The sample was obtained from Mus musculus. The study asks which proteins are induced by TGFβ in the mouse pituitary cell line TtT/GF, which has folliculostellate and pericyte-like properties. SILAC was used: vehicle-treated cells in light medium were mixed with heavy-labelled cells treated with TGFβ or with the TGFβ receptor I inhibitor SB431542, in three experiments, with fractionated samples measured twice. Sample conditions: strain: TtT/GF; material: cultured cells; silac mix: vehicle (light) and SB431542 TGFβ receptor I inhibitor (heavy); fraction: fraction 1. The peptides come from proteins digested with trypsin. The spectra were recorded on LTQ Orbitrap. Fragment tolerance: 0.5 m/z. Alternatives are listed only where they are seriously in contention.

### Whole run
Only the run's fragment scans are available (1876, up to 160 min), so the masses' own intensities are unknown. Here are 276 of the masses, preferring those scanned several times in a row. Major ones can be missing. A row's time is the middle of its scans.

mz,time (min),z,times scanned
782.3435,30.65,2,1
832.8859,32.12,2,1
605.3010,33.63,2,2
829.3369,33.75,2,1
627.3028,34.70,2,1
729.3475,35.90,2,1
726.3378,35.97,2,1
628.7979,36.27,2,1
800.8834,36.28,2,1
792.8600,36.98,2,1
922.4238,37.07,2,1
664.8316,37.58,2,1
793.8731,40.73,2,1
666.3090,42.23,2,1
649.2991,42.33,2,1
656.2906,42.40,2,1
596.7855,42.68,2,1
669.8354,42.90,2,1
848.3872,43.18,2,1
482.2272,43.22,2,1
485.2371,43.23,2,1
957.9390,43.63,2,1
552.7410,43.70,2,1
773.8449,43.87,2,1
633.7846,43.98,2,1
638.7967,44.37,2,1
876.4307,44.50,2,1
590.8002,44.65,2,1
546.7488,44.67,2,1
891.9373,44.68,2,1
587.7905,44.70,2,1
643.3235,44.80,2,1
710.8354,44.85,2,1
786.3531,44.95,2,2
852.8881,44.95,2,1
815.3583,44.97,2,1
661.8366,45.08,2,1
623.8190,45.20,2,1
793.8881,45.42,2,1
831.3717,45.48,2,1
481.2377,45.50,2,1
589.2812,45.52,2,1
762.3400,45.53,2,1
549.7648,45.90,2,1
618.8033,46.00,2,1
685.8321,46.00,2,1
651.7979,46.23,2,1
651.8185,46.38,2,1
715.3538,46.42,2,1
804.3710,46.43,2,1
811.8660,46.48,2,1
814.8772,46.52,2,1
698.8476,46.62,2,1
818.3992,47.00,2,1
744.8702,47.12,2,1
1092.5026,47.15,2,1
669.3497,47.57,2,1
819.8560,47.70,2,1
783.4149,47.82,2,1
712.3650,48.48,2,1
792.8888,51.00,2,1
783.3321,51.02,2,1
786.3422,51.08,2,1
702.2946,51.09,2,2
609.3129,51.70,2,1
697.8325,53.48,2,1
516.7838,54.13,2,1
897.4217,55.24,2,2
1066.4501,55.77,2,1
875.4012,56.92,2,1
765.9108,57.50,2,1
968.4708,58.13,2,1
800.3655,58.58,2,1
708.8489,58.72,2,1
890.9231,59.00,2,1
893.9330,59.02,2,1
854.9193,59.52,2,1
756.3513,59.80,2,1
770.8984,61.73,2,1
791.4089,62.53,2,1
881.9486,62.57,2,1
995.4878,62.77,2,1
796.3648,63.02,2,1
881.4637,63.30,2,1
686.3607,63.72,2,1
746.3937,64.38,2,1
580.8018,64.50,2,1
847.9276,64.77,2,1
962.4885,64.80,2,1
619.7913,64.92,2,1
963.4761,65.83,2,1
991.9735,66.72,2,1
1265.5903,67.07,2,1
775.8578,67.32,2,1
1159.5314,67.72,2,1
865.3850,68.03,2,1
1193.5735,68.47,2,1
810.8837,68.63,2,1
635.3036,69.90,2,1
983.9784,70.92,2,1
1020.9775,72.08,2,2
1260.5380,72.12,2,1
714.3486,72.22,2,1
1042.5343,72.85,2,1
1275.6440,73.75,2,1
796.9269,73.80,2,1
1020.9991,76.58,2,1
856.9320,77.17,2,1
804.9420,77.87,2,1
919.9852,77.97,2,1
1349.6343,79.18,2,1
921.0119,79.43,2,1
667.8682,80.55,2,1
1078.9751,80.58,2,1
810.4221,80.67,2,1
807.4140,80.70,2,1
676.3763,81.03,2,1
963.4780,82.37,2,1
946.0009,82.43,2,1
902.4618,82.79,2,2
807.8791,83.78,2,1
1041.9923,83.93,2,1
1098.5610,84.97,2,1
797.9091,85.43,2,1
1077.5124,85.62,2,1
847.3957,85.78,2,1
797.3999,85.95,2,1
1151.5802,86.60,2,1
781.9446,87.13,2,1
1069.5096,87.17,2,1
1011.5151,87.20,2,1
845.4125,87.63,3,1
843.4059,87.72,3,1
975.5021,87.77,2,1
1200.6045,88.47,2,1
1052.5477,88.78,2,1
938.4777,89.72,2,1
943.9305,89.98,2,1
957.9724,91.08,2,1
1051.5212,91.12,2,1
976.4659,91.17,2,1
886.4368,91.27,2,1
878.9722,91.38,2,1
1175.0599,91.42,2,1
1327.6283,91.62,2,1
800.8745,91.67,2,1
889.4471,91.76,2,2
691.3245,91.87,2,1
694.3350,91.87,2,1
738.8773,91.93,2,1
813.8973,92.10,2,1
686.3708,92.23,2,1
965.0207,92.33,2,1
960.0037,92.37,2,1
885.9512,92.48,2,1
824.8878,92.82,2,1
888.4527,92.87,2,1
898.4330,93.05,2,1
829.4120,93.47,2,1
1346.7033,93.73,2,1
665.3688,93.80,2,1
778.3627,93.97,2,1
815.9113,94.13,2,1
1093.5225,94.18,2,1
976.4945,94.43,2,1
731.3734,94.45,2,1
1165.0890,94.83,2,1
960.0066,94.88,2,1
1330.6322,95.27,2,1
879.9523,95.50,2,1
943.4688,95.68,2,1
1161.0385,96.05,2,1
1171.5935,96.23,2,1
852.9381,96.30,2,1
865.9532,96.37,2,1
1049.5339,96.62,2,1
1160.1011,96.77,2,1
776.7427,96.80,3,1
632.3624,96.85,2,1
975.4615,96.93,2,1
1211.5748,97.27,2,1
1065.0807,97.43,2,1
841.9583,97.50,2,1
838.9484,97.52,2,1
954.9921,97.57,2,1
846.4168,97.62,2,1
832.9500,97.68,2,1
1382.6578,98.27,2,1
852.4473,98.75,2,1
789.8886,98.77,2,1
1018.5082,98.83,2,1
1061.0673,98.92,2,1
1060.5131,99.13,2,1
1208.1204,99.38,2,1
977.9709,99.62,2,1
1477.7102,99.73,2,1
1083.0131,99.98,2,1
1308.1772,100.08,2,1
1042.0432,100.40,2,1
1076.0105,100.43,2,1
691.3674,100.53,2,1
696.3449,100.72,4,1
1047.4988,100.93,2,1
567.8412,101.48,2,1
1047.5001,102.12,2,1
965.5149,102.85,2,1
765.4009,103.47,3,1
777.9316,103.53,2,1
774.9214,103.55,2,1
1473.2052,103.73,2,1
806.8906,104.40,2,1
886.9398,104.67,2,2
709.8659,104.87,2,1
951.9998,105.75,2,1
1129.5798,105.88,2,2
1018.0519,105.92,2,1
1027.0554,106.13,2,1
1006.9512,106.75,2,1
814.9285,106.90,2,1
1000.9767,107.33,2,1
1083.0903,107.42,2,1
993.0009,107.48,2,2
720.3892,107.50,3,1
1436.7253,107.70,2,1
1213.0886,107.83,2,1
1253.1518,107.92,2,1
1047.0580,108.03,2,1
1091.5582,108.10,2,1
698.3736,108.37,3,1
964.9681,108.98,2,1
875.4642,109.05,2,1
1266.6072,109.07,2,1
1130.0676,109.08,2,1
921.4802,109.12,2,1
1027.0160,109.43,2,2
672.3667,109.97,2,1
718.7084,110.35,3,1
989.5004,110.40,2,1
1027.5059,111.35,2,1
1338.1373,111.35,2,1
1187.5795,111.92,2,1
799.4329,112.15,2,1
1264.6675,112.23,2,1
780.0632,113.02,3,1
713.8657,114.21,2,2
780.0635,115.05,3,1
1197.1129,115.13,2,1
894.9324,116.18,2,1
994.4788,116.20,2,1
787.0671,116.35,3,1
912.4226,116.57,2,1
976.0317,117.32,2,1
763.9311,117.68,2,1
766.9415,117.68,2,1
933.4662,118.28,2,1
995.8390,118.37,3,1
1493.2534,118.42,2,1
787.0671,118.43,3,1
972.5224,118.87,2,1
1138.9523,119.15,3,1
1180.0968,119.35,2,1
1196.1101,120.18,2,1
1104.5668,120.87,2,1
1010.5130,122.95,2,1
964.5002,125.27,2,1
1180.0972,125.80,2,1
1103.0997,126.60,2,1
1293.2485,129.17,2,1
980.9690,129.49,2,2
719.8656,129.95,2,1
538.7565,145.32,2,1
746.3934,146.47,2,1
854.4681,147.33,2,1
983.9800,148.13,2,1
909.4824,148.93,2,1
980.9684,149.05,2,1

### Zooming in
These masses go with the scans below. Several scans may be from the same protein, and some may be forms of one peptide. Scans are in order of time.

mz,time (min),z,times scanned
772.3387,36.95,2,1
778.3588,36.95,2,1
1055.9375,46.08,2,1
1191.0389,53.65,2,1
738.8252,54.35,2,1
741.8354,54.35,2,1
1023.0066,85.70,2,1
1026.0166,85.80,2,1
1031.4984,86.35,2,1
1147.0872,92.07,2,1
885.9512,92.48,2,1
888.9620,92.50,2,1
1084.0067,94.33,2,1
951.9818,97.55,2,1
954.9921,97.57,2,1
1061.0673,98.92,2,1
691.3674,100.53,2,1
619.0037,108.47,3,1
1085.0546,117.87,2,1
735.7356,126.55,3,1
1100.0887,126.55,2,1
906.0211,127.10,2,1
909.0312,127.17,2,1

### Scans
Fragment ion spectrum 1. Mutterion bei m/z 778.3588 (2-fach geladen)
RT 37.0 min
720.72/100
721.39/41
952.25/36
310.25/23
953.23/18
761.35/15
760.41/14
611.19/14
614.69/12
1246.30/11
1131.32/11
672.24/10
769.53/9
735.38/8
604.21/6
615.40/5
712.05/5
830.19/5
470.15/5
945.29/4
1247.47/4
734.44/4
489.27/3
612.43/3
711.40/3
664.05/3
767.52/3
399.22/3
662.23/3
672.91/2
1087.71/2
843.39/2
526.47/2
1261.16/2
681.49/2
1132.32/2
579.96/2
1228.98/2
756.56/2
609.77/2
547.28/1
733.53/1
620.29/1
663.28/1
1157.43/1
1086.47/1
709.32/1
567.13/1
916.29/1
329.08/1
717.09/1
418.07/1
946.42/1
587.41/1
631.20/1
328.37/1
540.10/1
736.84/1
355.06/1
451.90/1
Ion assignments:
310.25 y2
611.19 y4
952.25 y7
614.69 y10^2
672.24 y11^2
720.72 y12^2
399.22 b4
470.15 b5
604.21 b6
830.19 b8
945.29 b9
1131.32 b10
1246.30 b11
769.53 parent-18^2
946.42 b9 13C
953.23 y7 13C
1132.32 b10 13C
1247.47 b11 13C
ID: DPDAAK[+6.0201]PEDWDER[+6.0201]
Confidence in the match: 99%
Alternatives: none
Source protein: Calreticulin (Calr, P14211)

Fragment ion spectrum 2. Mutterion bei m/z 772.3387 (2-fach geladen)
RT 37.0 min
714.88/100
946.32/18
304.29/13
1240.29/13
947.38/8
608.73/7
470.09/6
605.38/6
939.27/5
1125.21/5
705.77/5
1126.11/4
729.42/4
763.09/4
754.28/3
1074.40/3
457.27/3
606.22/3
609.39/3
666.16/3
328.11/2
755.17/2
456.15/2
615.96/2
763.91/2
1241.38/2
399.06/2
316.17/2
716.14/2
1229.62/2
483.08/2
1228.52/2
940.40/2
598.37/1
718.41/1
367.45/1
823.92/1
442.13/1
Relative to scan 1, the neutral mass is about 12.04 Da lighter. Shared peaks include that scan's b5. Moved by the same mass, divided by the ion's charge: scan 1's y10^2 to 608.73, y11^2 to 666.16, y12^2 to 714.88.
Ion assignments:
304.29 y2
605.38 y4
946.32 y7
1074.40 y8
608.73 y10^2
666.16 y11^2
714.88 y12^2
328.11 b3
470.09 b5
939.27 b9
1125.21 b10
1240.29 b11
705.77 y12-18^2
606.22 y4 13C
940.40 b9 13C
947.38 y7 13C
1241.38 b11 13C
ID: DPDAAKPEDWDER
Confidence in the match: 99%
Alternatives: none
Source protein: Calreticulin (Calr, P14211)

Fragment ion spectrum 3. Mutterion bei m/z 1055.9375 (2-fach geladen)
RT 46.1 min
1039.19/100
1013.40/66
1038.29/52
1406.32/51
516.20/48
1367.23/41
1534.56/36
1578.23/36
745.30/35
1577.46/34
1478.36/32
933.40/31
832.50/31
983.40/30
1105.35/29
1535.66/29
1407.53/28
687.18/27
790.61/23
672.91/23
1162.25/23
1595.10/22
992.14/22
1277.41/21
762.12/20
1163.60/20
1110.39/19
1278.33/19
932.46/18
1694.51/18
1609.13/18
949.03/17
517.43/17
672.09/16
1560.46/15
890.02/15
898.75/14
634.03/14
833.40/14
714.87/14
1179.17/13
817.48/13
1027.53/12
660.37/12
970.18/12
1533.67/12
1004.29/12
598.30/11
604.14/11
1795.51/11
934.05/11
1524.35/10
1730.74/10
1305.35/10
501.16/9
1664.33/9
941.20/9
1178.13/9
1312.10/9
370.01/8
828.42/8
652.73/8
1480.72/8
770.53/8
Ion assignments:
516.20 y4
672.09 y6
832.50 y7
933.40 y8
1162.25 y10
1277.41 y11
1406.32 y12
1534.56 y14
1694.51 y15
634.03 b6
949.03 b9
1178.13 b11
598.30 y5-17
687.18 b7-18
1478.36 b14-18
1577.46 b15-18
1664.33 b16-18
1795.51 b17 or y16
833.40 y7 13C
1278.33 y11 13C
1535.66 y14 13C
ID: EGETC[+57.0215]GAEDNDTC[+57.0215]GVSLYK[+6.0201]
Confidence in the match: 99%
Alternatives: none
Source protein: Fibulin-2 (Fbln2, P37889)

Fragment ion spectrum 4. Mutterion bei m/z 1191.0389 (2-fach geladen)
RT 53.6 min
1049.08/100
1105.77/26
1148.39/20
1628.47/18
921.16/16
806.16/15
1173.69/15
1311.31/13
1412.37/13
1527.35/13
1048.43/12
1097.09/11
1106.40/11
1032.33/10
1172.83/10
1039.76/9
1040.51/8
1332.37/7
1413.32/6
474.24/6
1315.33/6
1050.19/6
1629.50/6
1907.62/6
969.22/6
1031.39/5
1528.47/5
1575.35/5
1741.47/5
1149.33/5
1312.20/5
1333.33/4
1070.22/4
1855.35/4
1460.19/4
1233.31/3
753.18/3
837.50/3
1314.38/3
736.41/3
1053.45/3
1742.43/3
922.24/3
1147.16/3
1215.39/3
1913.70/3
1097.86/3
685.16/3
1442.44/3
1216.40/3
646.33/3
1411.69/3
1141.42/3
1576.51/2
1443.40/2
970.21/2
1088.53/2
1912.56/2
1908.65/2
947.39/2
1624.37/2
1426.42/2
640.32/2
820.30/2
Ion assignments:
806.16 y7
921.16 y8
1148.39 y10
1311.31 y11
1412.37 y12
1527.35 y13
1628.47 y14
1741.47 y15
1912.56 y17
1105.77 y20^2
1141.42 y21^2
753.18 b8
969.22 b10
1070.22 b11
1233.31 b12
1332.37 b13
1907.62 b18
1032.33 y9-17
1039.76 y19-18^2
1215.39 b12-18
1314.38 b13-18
1315.33 b13-17
1442.44 b14-18
1049.08 y9 or y19^2
922.24 y8 13C
970.21 b10 13C
1149.33 y10 13C
1312.20 y11 13C
1333.33 b13 13C
1413.32 y12 13C
1528.47 y13 13C
1629.50 y14 13C
1742.43 y15 13C
1908.65 b18 13C
1913.70 y17 13C
ID: VANPSGNLTDTYVQDC[+57.0215]GDGTYK[+6.0201]
Confidence in the match: 99%
Alternatives: none
Source protein: Filamin-A (Flna, Q8BTM8)

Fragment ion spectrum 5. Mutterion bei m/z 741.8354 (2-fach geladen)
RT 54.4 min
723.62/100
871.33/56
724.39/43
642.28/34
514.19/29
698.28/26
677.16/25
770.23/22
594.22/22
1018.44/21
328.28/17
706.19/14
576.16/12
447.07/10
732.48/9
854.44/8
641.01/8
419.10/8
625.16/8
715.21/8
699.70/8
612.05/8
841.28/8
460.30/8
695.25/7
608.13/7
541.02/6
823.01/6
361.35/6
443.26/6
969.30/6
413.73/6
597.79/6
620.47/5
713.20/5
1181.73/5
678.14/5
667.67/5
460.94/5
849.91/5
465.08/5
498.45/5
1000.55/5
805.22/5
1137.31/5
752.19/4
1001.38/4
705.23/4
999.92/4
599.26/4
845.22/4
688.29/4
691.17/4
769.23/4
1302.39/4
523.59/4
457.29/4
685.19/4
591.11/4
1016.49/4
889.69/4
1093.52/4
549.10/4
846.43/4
Ion assignments:
328.28 y2
457.29 y3
514.19 y4
642.28 y5
770.23 y6
871.33 y7
1018.44 y8
677.16 y11^2
465.08 b4
612.05 b5
713.20 b6
841.28 b7
969.30 b8
1302.39 b11
625.16 y5-17
854.44 y7-17
447.07 b4-18
594.22 b5-18
695.25 b6-18
1137.31 b10-18
685.19 a6
ID: EGDYFTQQGEFR[+6.0201]
Confidence in the match: 99%
Alternatives: none
Source protein: Dolichyl-diphosphooligosaccharide--protein glycosyltransferase subunit STT3B (Stt3b, Q3TDQ1)

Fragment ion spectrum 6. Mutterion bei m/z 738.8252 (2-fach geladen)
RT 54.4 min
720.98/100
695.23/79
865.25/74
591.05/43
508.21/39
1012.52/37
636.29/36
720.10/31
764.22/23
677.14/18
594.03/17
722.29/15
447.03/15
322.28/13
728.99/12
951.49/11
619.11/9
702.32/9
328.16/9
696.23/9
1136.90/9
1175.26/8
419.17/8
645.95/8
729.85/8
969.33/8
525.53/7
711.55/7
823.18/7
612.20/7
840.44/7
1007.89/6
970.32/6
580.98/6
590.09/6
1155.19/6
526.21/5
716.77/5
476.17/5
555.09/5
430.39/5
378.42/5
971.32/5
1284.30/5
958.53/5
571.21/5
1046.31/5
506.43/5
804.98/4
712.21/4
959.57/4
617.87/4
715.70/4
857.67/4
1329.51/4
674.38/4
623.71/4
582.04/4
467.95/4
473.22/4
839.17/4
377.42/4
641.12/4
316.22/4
Against scan 5, the neutral mass is about 6.02 Da lighter. Recurring here: scan 5's b5 and b8. Shifted by that mass: that scan's y2 to 322.28, y4 to 508.21, y5 to 636.29, y6 to 764.22, y7 to 865.25.
Ion assignments:
322.28 y2
508.21 y4
636.29 y5
764.22 y6
865.25 y7
1012.52 y8
1175.26 y9
645.95 y10^2
674.38 y11^2
612.20 b5
969.33 b8
619.11 y5-17
1329.51 y11-18
447.03 b4-18
594.03 b5-18
695.23 b6-18
823.18 b7-18
951.49 b8-18
696.23 b6-18 13C
ID: EGDYFTQQGEFR
Confidence in the match: 99%
Alternatives: none
Source protein: Dolichyl-diphosphooligosaccharide--protein glycosyltransferase subunit STT3B (Stt3b, Q3TDQ1)

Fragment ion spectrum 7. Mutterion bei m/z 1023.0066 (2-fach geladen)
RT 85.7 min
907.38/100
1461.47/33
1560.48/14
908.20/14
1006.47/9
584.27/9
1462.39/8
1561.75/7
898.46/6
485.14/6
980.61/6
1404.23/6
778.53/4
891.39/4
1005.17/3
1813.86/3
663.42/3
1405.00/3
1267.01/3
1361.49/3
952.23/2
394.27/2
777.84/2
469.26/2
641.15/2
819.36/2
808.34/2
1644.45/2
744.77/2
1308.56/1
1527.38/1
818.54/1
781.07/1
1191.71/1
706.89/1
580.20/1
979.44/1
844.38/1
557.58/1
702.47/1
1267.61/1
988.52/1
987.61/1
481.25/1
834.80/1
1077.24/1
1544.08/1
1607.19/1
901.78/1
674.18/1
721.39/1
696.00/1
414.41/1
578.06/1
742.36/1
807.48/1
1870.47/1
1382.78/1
Ion assignments:
663.42 y5
778.53 y6
891.39 y7
1006.47 y8
1461.47 y13
1560.48 y14
1813.86 y17
907.38 y17^2
485.14 b5
584.27 b6
898.46 y17-18^2
1462.39 y13 13C
ID: C[+57.0215]APGVVGPTEADIDFDIIR
Confidence in the match: 99%
Alternatives: none
Source protein: Filamin-A (Flna, Q8BTM8)

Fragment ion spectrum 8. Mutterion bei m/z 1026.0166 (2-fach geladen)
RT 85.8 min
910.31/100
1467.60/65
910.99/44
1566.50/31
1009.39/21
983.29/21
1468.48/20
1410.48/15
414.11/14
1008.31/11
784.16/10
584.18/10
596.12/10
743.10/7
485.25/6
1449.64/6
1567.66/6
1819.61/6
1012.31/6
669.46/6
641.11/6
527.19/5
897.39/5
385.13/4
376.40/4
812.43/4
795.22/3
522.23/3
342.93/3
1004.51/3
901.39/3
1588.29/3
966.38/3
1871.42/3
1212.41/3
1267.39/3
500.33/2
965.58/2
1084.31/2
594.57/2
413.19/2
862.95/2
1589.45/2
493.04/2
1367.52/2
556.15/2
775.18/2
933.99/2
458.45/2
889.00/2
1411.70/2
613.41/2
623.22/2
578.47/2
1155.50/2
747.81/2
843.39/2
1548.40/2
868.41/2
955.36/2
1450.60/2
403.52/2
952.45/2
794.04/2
Against scan 7, this peptide measures about 6.02 Da heavier. The peaks in common include scan 7's b5 and b6. Moved by the same mass: that scan's y5 to 669.46, y6 to 784.16, y7 to 897.39, y8 to 1012.31, y13 to 1467.60.
Ion assignments:
522.23 y4
669.46 y5
784.16 y6
897.39 y7
1012.31 y8
1212.41 y10
1410.48 y12
1467.60 y13
1566.50 y14
1819.61 y17
910.31 y17^2
485.25 b5
584.18 b6
641.11 b7
1267.39 b13
1449.64 y13-18
901.39 y17-18^2
556.15 a6
1468.48 y13 13C
1567.66 y14 13C
ID: C[+57.0215]APGVVGPTEADIDFDIIR[+6.0201]
Confidence in the match: 99%
Alternatives: none
Source protein: Filamin-A (Flna, Q8BTM8)

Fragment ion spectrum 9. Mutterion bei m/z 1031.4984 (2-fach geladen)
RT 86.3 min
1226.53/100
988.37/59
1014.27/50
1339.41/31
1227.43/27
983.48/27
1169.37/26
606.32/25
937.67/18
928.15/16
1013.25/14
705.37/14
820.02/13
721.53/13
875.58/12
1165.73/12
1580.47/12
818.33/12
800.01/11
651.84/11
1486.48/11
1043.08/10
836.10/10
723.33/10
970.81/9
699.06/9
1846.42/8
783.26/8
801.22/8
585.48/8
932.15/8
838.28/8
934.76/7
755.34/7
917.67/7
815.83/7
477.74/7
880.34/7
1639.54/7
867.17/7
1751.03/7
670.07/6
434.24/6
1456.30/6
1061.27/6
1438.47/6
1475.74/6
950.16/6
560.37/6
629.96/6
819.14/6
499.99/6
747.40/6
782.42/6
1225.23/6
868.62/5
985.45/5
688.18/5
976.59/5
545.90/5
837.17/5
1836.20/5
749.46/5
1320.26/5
Ion assignments:
606.32 y5
721.53 y6
868.62 y7
983.48 y8
1169.37 y10
585.48 y10^2
1226.53 y11
1339.41 y12
1486.48 y13
880.34 y16^2
937.67 y17^2
988.37 y18^2
723.33 b7
836.10 b8
950.16 b10
705.37 b7-18
818.33 b8-18
1061.27 b11-18
1438.47 b14-18
837.17 b8 13C
1227.43 y11 13C
ID: STNGDTFLGGEDFDQALLR[+6.0201]
Confidence in the match: 99%
Alternatives: none
Source protein: Stress-70 protein, mitochondrial (Hspa9, P38647)

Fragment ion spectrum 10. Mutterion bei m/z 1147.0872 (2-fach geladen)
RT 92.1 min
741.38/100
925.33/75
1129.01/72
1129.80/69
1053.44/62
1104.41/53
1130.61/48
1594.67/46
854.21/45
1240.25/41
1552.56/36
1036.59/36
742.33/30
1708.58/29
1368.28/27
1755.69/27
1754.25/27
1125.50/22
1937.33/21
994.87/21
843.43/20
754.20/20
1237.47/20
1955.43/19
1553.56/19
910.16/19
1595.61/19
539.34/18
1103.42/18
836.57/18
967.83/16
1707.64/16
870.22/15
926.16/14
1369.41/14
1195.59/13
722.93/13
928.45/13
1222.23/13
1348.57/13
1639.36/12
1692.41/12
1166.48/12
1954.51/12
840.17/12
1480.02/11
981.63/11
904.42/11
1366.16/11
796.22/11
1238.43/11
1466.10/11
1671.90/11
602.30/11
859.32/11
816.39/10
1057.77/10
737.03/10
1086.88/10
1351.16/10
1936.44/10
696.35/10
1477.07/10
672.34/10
Ion assignments:
539.34 y5
741.38 y7
854.21 y8
925.33 y9
1053.44 y10
1166.48 y11
1237.47 y12
1594.67 y15
1707.64 y16
928.45 b8
1240.25 b11
1552.56 b14
1348.57 y13-17
796.22 b7-17
910.16 b8-18
742.33 y7 13C
926.16 y9 13C
1238.43 y12 13C
1553.56 b14 13C
1595.61 y15 13C
ID: VEEEVINDQALQALSDSLGTR[+6.0201]
Confidence in the match: 99%
Alternatives: none
Source protein: Calpastatin (Cast, P51125)

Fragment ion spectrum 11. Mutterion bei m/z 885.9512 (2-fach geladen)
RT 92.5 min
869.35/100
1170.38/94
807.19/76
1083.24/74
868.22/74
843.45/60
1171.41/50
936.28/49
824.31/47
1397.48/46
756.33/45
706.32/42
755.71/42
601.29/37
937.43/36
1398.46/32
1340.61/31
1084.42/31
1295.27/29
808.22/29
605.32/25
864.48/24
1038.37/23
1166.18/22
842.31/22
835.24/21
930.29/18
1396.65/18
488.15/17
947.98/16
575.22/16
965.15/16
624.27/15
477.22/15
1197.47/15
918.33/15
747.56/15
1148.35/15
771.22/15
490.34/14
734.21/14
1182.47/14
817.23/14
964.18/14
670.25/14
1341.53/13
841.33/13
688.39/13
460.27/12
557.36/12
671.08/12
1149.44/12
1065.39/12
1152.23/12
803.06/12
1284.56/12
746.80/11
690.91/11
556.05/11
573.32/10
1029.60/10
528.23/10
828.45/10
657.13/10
Ion assignments:
490.34 y4
605.32 y5
706.32 y6
807.19 y7
936.28 y8
1083.24 y9
1170.38 y10
1340.61 y12
1397.48 y13
756.33 y14^2
488.15 b5
601.29 b6
688.39 b7
835.24 b8
1065.39 b10
1396.65 b13
918.33 y8-18
670.25 b7-18
817.23 b8-18
1148.35 b11-18
573.32 a6
808.22 y7 13C
937.43 y8 13C
1084.42 y9 13C
1149.44 b11-18 13C
1171.41 y10 13C
1341.53 y12 13C
1398.46 y13 13C
ID: LFIGGLSFETTDDSLR
Confidence in the match: 99%
Alternatives: none
Source protein: Heterogeneous nuclear ribonucleoprotein A3 (Hnrnpa3, Q8BG05)

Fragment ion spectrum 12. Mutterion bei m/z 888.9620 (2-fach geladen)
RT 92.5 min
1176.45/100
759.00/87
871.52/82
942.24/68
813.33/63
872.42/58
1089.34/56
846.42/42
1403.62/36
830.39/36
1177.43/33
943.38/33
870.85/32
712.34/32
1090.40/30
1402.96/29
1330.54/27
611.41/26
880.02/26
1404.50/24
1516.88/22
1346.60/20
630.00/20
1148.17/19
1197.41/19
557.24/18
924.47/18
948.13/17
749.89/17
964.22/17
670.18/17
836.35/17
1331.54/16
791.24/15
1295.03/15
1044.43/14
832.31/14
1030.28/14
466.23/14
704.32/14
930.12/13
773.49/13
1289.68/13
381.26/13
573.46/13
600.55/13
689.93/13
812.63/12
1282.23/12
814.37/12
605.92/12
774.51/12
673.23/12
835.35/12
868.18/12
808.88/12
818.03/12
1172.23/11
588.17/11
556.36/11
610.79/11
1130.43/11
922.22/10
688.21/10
Against scan 11, this peptide measures about 6.02 Da heavier. Shared peaks include that scan's b7 and b8. Moved by the same mass: that scan's y6 to 712.34, y7 to 813.33, y8 to 942.24, y9 to 1089.34, y10 to 1176.45.
Ion assignments:
381.26 y3
712.34 y6
813.33 y7
942.24 y8
1089.34 y9
1176.45 y10
1289.68 y11
1346.60 y12
1403.62 y13
759.00 y14^2
832.31 y15^2
688.21 b7
835.35 b8
880.02 parent-18^2
814.37 y7 13C
943.38 y8 13C
1090.40 y9 13C
1177.43 y10 13C
1404.50 y13 13C
ID: LFIGGLSFETTDDSLR[+6.0201]
Confidence in the match: 99%
Alternatives: none
Source protein: Heterogeneous nuclear ribonucleoprotein A3 (Hnrnpa3, Q8BG05)

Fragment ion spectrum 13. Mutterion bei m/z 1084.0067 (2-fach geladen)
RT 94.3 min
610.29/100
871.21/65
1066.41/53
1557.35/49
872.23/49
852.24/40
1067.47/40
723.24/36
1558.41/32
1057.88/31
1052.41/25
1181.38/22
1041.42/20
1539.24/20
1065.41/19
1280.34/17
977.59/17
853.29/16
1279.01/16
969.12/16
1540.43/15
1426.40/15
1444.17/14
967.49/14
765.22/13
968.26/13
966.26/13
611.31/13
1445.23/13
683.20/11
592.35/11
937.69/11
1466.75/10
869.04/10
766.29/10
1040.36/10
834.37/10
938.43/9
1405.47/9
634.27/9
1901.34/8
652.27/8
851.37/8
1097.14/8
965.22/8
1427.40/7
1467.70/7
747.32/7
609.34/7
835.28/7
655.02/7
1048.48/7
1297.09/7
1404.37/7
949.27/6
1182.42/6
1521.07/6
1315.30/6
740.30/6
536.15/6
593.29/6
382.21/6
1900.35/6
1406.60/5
Ion assignments:
382.21 y3
610.29 y5
723.24 y6
852.24 y7
965.22 y8
1052.41 y9
1181.38 y10
1280.34 y11
1466.75 y13
937.69 y17^2
1315.30 b12
1557.35 b14
834.37 y7-18
536.15 b5-18
683.20 b6-18
740.30 b7-18
869.04 b8-18
1097.14 b10-18
1426.40 b13-18
611.31 y5 13C
853.29 y7 13C
1182.42 y10 13C
1427.40 b13-18 13C
1467.70 y13 13C
1558.41 b14 13C
ID: EYFGGFGEVESIELPMDNK[+6.0201]
Confidence in the match: 99%
Alternatives: none
Source protein: Heterogeneous nuclear ribonucleoprotein D0 (Hnrnpd, Q60668)

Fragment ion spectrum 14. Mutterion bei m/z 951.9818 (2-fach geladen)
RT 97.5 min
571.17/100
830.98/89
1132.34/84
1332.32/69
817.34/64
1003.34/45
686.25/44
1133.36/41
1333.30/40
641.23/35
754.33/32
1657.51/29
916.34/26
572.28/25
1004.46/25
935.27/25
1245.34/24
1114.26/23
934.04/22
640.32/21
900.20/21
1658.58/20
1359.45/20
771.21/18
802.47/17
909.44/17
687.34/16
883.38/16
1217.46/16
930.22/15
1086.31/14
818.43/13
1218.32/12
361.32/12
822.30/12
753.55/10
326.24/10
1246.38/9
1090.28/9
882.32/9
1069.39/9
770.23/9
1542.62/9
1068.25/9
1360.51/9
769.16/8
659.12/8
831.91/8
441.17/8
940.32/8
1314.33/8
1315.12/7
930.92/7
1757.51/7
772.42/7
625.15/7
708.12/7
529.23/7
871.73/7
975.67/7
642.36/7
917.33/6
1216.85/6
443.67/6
Ion assignments:
361.32 y3
571.17 y5
686.25 y6
817.34 y7
916.34 y8
1003.34 y9
1132.34 y10
1245.34 y11
1359.45 y12
802.47 y14^2
830.98 y15^2
771.21 b7
900.20 b8
1086.31 b10
1217.46 b11
1332.32 b12
1542.62 b14
1657.51 b15
1114.26 y10-18
641.23 b6-17
882.32 b8-18
883.38 b8-17
1068.25 b10-18
1069.39 b10-17
1314.33 b12-18
754.33 b7-17 or y13^2
572.28 y5 13C
642.36 b6-17 13C
687.34 y6 13C
818.43 y7 13C
917.33 y8 13C
1004.46 y9 13C
1133.36 y10 13C
1218.32 b11 13C
1246.38 y11 13C
1333.30 b12 13C
1360.51 y12 13C
1658.58 b15 13C
ID: LEGPFNIESVMDPIDVK
Confidence in the match: 99%
Alternatives: none
Source protein: Glypican-4 (Gpc4, P51655) (or a close relative)

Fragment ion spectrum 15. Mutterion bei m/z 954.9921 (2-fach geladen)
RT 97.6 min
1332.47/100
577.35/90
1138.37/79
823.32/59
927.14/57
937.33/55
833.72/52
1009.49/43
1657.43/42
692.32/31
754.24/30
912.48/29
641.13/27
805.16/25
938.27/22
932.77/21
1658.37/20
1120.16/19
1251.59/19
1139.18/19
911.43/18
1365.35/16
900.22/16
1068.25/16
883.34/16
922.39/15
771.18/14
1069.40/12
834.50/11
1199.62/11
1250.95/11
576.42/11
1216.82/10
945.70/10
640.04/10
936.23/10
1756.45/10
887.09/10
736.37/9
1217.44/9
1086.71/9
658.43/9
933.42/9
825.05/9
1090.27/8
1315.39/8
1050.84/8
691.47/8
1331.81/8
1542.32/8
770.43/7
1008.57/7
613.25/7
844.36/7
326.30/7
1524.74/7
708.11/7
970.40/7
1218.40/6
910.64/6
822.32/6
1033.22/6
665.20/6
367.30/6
Relative to scan 14, this peptide measures about 6.02 Da heavier. Shared peaks include that scan's b7, b8, b11, b12 and b15. Moved by the same mass: scan 14's y3 to 367.30, y5 to 577.35, y6 to 692.32, y7 to 823.32, y8 to 922.39.
Ion assignments:
367.30 y3
577.35 y5
692.32 y6
823.32 y7
922.39 y8
1009.49 y9
1138.37 y10
1251.59 y11
1365.35 y12
833.72 y15^2
658.43 b6
771.18 b7
900.22 b8
1217.44 b11
1332.47 b12
1657.43 b15
825.05 y15-18^2
640.04 b6-18
641.13 b6-17
754.24 b7-17
883.34 b8-17
970.40 b9-17
1199.62 b11-18
1315.39 b12-17
1524.74 b14-18
805.16 y14^2 or y7-18
945.70 parent-18^2
1139.18 y10 13C
1218.40 b11 13C
1658.37 b15 13C
ID: LEGPFNIESVMDPIDVK[+6.0201]
Confidence in the match: 99%
Alternatives: none
Source protein: Glypican-4 (Gpc4, P51655) (or a close relative)

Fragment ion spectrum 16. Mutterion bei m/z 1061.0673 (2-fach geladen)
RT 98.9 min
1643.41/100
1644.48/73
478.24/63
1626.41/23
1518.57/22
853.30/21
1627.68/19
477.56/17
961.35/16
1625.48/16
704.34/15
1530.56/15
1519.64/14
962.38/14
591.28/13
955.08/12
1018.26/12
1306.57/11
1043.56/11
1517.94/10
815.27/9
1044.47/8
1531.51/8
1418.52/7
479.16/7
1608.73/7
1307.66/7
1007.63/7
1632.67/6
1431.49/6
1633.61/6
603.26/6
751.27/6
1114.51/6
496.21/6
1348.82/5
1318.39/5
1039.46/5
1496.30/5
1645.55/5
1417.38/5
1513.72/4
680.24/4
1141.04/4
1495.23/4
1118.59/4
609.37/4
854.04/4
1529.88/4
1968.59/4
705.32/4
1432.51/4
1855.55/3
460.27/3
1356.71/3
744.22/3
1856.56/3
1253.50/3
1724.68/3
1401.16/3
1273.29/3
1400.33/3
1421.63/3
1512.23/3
Ion assignments:
478.24 y4
591.28 y5
704.34 y6
1007.63 y9
1306.57 y12
1421.63 y13
1518.57 y14
1632.67 y15
955.08 y17^2
603.26 b5
815.27 b7
1114.51 b10
1318.39 b12
1530.56 b14
460.27 y4-18
1513.72 b14-17
479.16 y4 13C
705.32 y6 13C
1307.66 y12 13C
1519.64 y14 13C
1531.51 b14 13C
1633.61 y15 13C
ID: IVFENPDPSDGFVLIPDLK[+6.0201]
Confidence in the match: 99%
Alternatives: none
Source protein: m7GpppX diphosphatase (Dcps, Q9DAR7)

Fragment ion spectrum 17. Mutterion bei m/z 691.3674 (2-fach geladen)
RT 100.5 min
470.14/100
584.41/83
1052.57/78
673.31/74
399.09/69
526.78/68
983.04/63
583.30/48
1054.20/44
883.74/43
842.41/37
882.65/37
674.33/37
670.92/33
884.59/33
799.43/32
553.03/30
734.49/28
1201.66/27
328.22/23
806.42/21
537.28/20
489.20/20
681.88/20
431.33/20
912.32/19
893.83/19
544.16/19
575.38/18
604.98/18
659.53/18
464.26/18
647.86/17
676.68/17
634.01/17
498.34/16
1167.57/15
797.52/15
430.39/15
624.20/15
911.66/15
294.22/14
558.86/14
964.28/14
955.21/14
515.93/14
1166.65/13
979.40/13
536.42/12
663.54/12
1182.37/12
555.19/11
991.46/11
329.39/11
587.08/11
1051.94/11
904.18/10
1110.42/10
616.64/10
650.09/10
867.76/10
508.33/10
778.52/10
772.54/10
Ion assignments:
328.22 y2
399.09 y3
470.14 y4
583.30 y5
1052.57 y10
526.78 y10^2
1167.57 y11
584.41 y11^2
498.34 b5
555.19 b6
799.43 b8
912.32 b9
1201.66 b12
537.28 b6-18
ID: VDDPAGMLLAAFR[+6.0201]
Confidence in the match: 99%
Alternatives: none
Source protein: Tapasin (Tapbp, Q9R233)

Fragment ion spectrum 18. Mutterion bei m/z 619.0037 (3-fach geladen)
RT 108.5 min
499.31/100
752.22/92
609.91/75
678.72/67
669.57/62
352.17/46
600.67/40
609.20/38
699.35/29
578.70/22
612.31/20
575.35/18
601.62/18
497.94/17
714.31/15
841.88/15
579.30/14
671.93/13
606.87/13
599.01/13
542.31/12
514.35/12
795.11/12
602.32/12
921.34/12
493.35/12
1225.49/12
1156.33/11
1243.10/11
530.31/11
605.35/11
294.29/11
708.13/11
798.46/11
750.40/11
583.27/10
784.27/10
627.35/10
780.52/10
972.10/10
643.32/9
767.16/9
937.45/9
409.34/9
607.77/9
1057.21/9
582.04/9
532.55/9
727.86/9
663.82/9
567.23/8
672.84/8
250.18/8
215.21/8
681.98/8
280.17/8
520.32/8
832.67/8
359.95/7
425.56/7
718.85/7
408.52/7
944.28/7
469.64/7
Ion assignments:
352.17 y3
499.31 y4
250.18 y4^2
612.31 y5
699.35 y6
798.46 y7
727.86 y13^2
784.27 y14^2
841.88 y15^2
514.35 b5
627.35 b6
944.28 b9
578.70 b11^2
678.72 b13^2
752.22 b14^2
718.85 y13-18^2
520.32 b10-18^2
ID: ATDLLLDDSLVSLFGNR[+6.0201]
Confidence in the match: 99%
Alternatives: none
Source protein: Peroxiredoxin-5, mitochondrial (Prdx5, P99029)

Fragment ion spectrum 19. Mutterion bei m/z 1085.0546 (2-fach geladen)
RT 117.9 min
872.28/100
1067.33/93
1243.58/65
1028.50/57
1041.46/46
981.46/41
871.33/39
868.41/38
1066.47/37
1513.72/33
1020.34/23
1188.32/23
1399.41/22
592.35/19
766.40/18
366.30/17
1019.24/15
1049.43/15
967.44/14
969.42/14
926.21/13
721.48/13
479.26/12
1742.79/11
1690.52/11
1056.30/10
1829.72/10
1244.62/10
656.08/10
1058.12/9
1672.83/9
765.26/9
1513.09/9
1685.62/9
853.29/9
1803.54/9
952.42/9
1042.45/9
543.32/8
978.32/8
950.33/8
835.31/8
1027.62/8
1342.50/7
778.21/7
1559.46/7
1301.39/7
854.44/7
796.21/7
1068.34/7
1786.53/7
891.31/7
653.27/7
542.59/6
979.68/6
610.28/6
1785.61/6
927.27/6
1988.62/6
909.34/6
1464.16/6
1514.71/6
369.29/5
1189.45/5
Ion assignments:
366.30 y4
479.26 y5
592.35 y6
721.48 y7
868.41 y8
981.46 y9
1243.58 y11
1342.50 y12
1399.41 y13
1513.72 y14
1685.62 y16
1742.79 y17
872.28 y17^2
1829.72 y18
1028.50 y20^2
656.08 b7
926.21 b10
1188.32 b12
1301.39 b13
1690.52 b16
909.34 b10-17
1056.30 b11-17
1559.46 b15-18
1672.83 b16-18
1785.61 b17-18
927.27 b10 13C
1189.45 b12 13C
1244.62 y11 13C
1514.71 y14 13C
1786.53 b17-18 13C
ID: IPESGGDNGVFDIFELIGGAR[+6.0201]
Confidence in the match: 99%
Alternatives: none
Source protein: Thrombospondin-1 (Thbs1, P35441)

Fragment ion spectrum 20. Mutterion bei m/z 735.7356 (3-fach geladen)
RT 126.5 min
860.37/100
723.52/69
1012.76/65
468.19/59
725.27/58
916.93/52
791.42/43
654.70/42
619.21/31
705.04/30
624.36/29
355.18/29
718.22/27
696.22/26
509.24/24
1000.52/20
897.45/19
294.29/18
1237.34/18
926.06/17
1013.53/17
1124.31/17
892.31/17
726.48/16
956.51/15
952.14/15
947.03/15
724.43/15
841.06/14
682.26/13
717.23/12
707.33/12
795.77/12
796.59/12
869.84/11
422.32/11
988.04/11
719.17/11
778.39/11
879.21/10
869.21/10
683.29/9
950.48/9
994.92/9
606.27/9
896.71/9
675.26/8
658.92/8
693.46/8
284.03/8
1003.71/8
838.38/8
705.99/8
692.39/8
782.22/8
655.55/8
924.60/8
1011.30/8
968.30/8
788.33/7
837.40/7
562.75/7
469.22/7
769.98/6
Ion assignments:
294.29 y2
422.32 y3
509.24 y4
624.36 y5
725.27 y6
897.45 y8
968.30 y9
869.84 y16^2
926.06 y17^2
284.03 b3
355.18 b4
468.19 b5
1011.30 b10
562.75 b11^2
619.21 b12^2
654.70 b13^2
791.42 b16^2
892.31 b18^2
956.51 b19^2
1012.76 b20^2
606.27 y5-18
707.33 y6-18
778.39 y7-18
950.48 y9-18
860.37 y16-18^2
916.93 y17-18^2
782.22 b16-18^2
469.22 b5 13C
ID: DPAALPALFDLLATATDSQIR[+6.0201]
Confidence in the match: 99%
Alternatives: none
Source protein: Importin-4 (Ipo4, Q8VI75)

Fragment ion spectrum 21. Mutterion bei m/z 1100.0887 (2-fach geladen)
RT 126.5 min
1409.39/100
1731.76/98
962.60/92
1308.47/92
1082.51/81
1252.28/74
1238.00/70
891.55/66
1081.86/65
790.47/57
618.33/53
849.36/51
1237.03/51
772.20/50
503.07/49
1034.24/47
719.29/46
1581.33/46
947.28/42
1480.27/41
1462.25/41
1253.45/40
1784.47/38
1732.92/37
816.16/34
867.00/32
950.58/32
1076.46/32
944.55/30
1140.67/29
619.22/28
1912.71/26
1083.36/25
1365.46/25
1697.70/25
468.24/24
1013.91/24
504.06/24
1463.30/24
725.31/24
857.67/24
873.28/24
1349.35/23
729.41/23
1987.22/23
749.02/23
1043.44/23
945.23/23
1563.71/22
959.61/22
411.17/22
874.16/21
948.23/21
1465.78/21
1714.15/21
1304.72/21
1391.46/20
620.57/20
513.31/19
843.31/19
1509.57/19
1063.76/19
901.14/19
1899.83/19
Against scan 20, this peptide measures about 6.02 Da lighter. Shared peaks include scan 20's b5. Shifted by that mass: scan 20's y4 to 503.07, y5 to 618.33, y6 to 719.29, y8 to 891.55, y9 to 962.60.
Ion assignments:
503.07 y4
618.33 y5
719.29 y6
790.47 y7
891.55 y8
962.60 y9
1563.71 y14
1731.76 y16
1987.22 y19
468.24 b5
1308.47 b13
873.28 y8-18
857.67 y16-18^2
619.22 y5 13C
1732.92 y16 13C
ID: DPAALPALFDLLATATDSQIR
Confidence in the match: 99%
Alternatives: none
Source protein: Importin-4 (Ipo4, Q8VI75)

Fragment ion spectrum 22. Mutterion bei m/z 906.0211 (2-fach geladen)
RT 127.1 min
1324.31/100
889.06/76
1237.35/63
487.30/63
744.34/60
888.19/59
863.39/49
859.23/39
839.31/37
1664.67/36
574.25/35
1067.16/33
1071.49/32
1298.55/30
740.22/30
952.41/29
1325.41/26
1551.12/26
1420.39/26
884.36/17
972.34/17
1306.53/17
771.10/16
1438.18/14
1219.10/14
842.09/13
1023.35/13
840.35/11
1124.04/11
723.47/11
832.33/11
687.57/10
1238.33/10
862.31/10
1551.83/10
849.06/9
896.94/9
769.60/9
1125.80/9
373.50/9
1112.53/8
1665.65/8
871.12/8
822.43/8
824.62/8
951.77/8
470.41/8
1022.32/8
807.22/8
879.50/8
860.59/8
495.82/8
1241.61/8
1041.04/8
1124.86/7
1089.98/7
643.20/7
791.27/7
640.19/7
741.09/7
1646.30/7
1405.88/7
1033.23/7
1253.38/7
Ion assignments:
487.30 y4
574.25 y5
744.34 y7
859.23 y8
972.34 y9
1071.49 y10
1298.55 y12
740.22 b7
839.31 b8
952.41 b9
1067.16 b10
1237.35 b12
1324.31 b13
1551.83 b15
1664.67 b16
495.82 b5-17
1306.53 b13-18
896.94 parent-18^2
741.09 b7 13C
840.35 b8 13C
1238.33 b12 13C
1325.41 b13 13C
1665.65 b16 13C
ID: DAQVVQVVLDGLSNILK
Confidence in the match: 99%
Alternatives: none
Source protein: Importin subunit alpha-3 (Kpna4, O35343)

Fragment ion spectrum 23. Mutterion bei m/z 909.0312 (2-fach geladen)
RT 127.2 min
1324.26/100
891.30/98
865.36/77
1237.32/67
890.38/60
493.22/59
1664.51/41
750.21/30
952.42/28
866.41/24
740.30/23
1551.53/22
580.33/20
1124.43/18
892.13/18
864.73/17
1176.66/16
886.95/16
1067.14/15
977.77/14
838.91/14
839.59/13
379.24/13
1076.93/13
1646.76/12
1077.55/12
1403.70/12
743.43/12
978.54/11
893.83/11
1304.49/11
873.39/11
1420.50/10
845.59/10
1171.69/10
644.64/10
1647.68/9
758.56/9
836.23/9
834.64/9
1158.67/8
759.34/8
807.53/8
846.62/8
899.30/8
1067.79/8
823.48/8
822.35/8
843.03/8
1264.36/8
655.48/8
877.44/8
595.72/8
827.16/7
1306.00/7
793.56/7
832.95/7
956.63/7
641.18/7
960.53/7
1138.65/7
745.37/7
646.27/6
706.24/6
Compared with scan 22, the neutral mass is about 6.02 Da heavier. Shared peaks include that scan's b7, b9, b12, b15 and b16. Shifted by that mass: that scan's y4 to 493.22, y5 to 580.33, y7 to 750.21, y8 to 865.36, y10 to 1077.55.
Ion assignments:
379.24 y3
493.22 y4
580.33 y5
750.21 y7
865.36 y8
1077.55 y10
1176.66 y11
1304.49 y12
1403.70 y13
641.18 b6
740.30 b7
952.42 b9
1124.43 b11
1237.32 b12
1551.53 b15
1664.51 b16
960.53 y9-18
1158.67 y11-18
822.35 b8-17
1420.50 b14-18
1646.76 b16-18
866.41 y8 13C
1647.68 b16-18 13C
ID: DAQVVQVVLDGLSNILK[+6.0201]
Confidence in the match: 99%
Alternatives: none
Source protein: Importin subunit alpha-3 (Kpna4, O35343)

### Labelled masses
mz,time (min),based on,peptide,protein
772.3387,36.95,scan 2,DPDAAKPEDWDER,Calr
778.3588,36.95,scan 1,DPDAAK[+6.0201]PEDWDER[+6.0201],Calr
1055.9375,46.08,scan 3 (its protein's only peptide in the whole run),EGETC[+57.0215]GAEDNDTC[+57.0215]GVSLYK[+6.0201],Fbln2 (rests on one peptide)
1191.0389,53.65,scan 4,VANPSGNLTDTYVQDC[+57.0215]GDGTYK[+6.0201],Flna
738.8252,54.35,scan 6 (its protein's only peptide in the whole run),EGDYFTQQGEFR,Stt3b (rests on one peptide)
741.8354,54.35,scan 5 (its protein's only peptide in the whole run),EGDYFTQQGEFR[+6.0201],Stt3b (rests on one peptide)
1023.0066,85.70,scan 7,C[+57.0215]APGVVGPTEADIDFDIIR,Flna
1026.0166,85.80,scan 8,C[+57.0215]APGVVGPTEADIDFDIIR[+6.0201],Flna
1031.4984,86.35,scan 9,STNGDTFLGGEDFDQALLR[+6.0201],Hspa9
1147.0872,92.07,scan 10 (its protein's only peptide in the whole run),VEEEVINDQALQALSDSLGTR[+6.0201],Cast (rests on one peptide)
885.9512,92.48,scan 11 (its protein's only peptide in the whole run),LFIGGLSFETTDDSLR,Hnrnpa3 (rests on one peptide)
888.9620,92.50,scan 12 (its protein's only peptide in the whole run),LFIGGLSFETTDDSLR[+6.0201],Hnrnpa3 (rests on one peptide)
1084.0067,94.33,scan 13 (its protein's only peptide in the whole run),EYFGGFGEVESIELPMDNK[+6.0201],Hnrnpd (rests on one peptide)
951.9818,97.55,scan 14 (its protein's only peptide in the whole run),LEGPFNIESVMDPIDVK,Gpc4 (or a close relative) (rests on one peptide)
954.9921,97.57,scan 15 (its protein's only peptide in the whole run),LEGPFNIESVMDPIDVK[+6.0201],Gpc4 (or a close relative) (rests on one peptide)
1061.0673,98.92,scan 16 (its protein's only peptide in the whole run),IVFENPDPSDGFVLIPDLK[+6.0201],Dcps (rests on one peptide)
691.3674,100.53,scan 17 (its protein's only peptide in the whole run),VDDPAGMLLAAFR[+6.0201],Tapbp (rests on one peptide)
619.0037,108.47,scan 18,ATDLLLDDSLVSLFGNR[+6.0201],Prdx5
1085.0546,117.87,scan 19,IPESGGDNGVFDIFELIGGAR[+6.0201],Thbs1
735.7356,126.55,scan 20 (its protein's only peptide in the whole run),DPAALPALFDLLATATDSQIR[+6.0201],Ipo4 (rests on one peptide)
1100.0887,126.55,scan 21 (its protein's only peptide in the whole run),DPAALPALFDLLATATDSQIR,Ipo4 (rests on one peptide)
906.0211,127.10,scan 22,DAQVVQVVLDGLSNILK,Kpna4
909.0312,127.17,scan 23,DAQVVQVVLDGLSNILK[+6.0201],Kpna4

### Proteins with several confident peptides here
- Scans 4, 7 and 8: 2 peptides of Filamin-A (Flna, Q8BTM8). These scans cover residues 810-828 and 1297-1318 of its 2647 residues.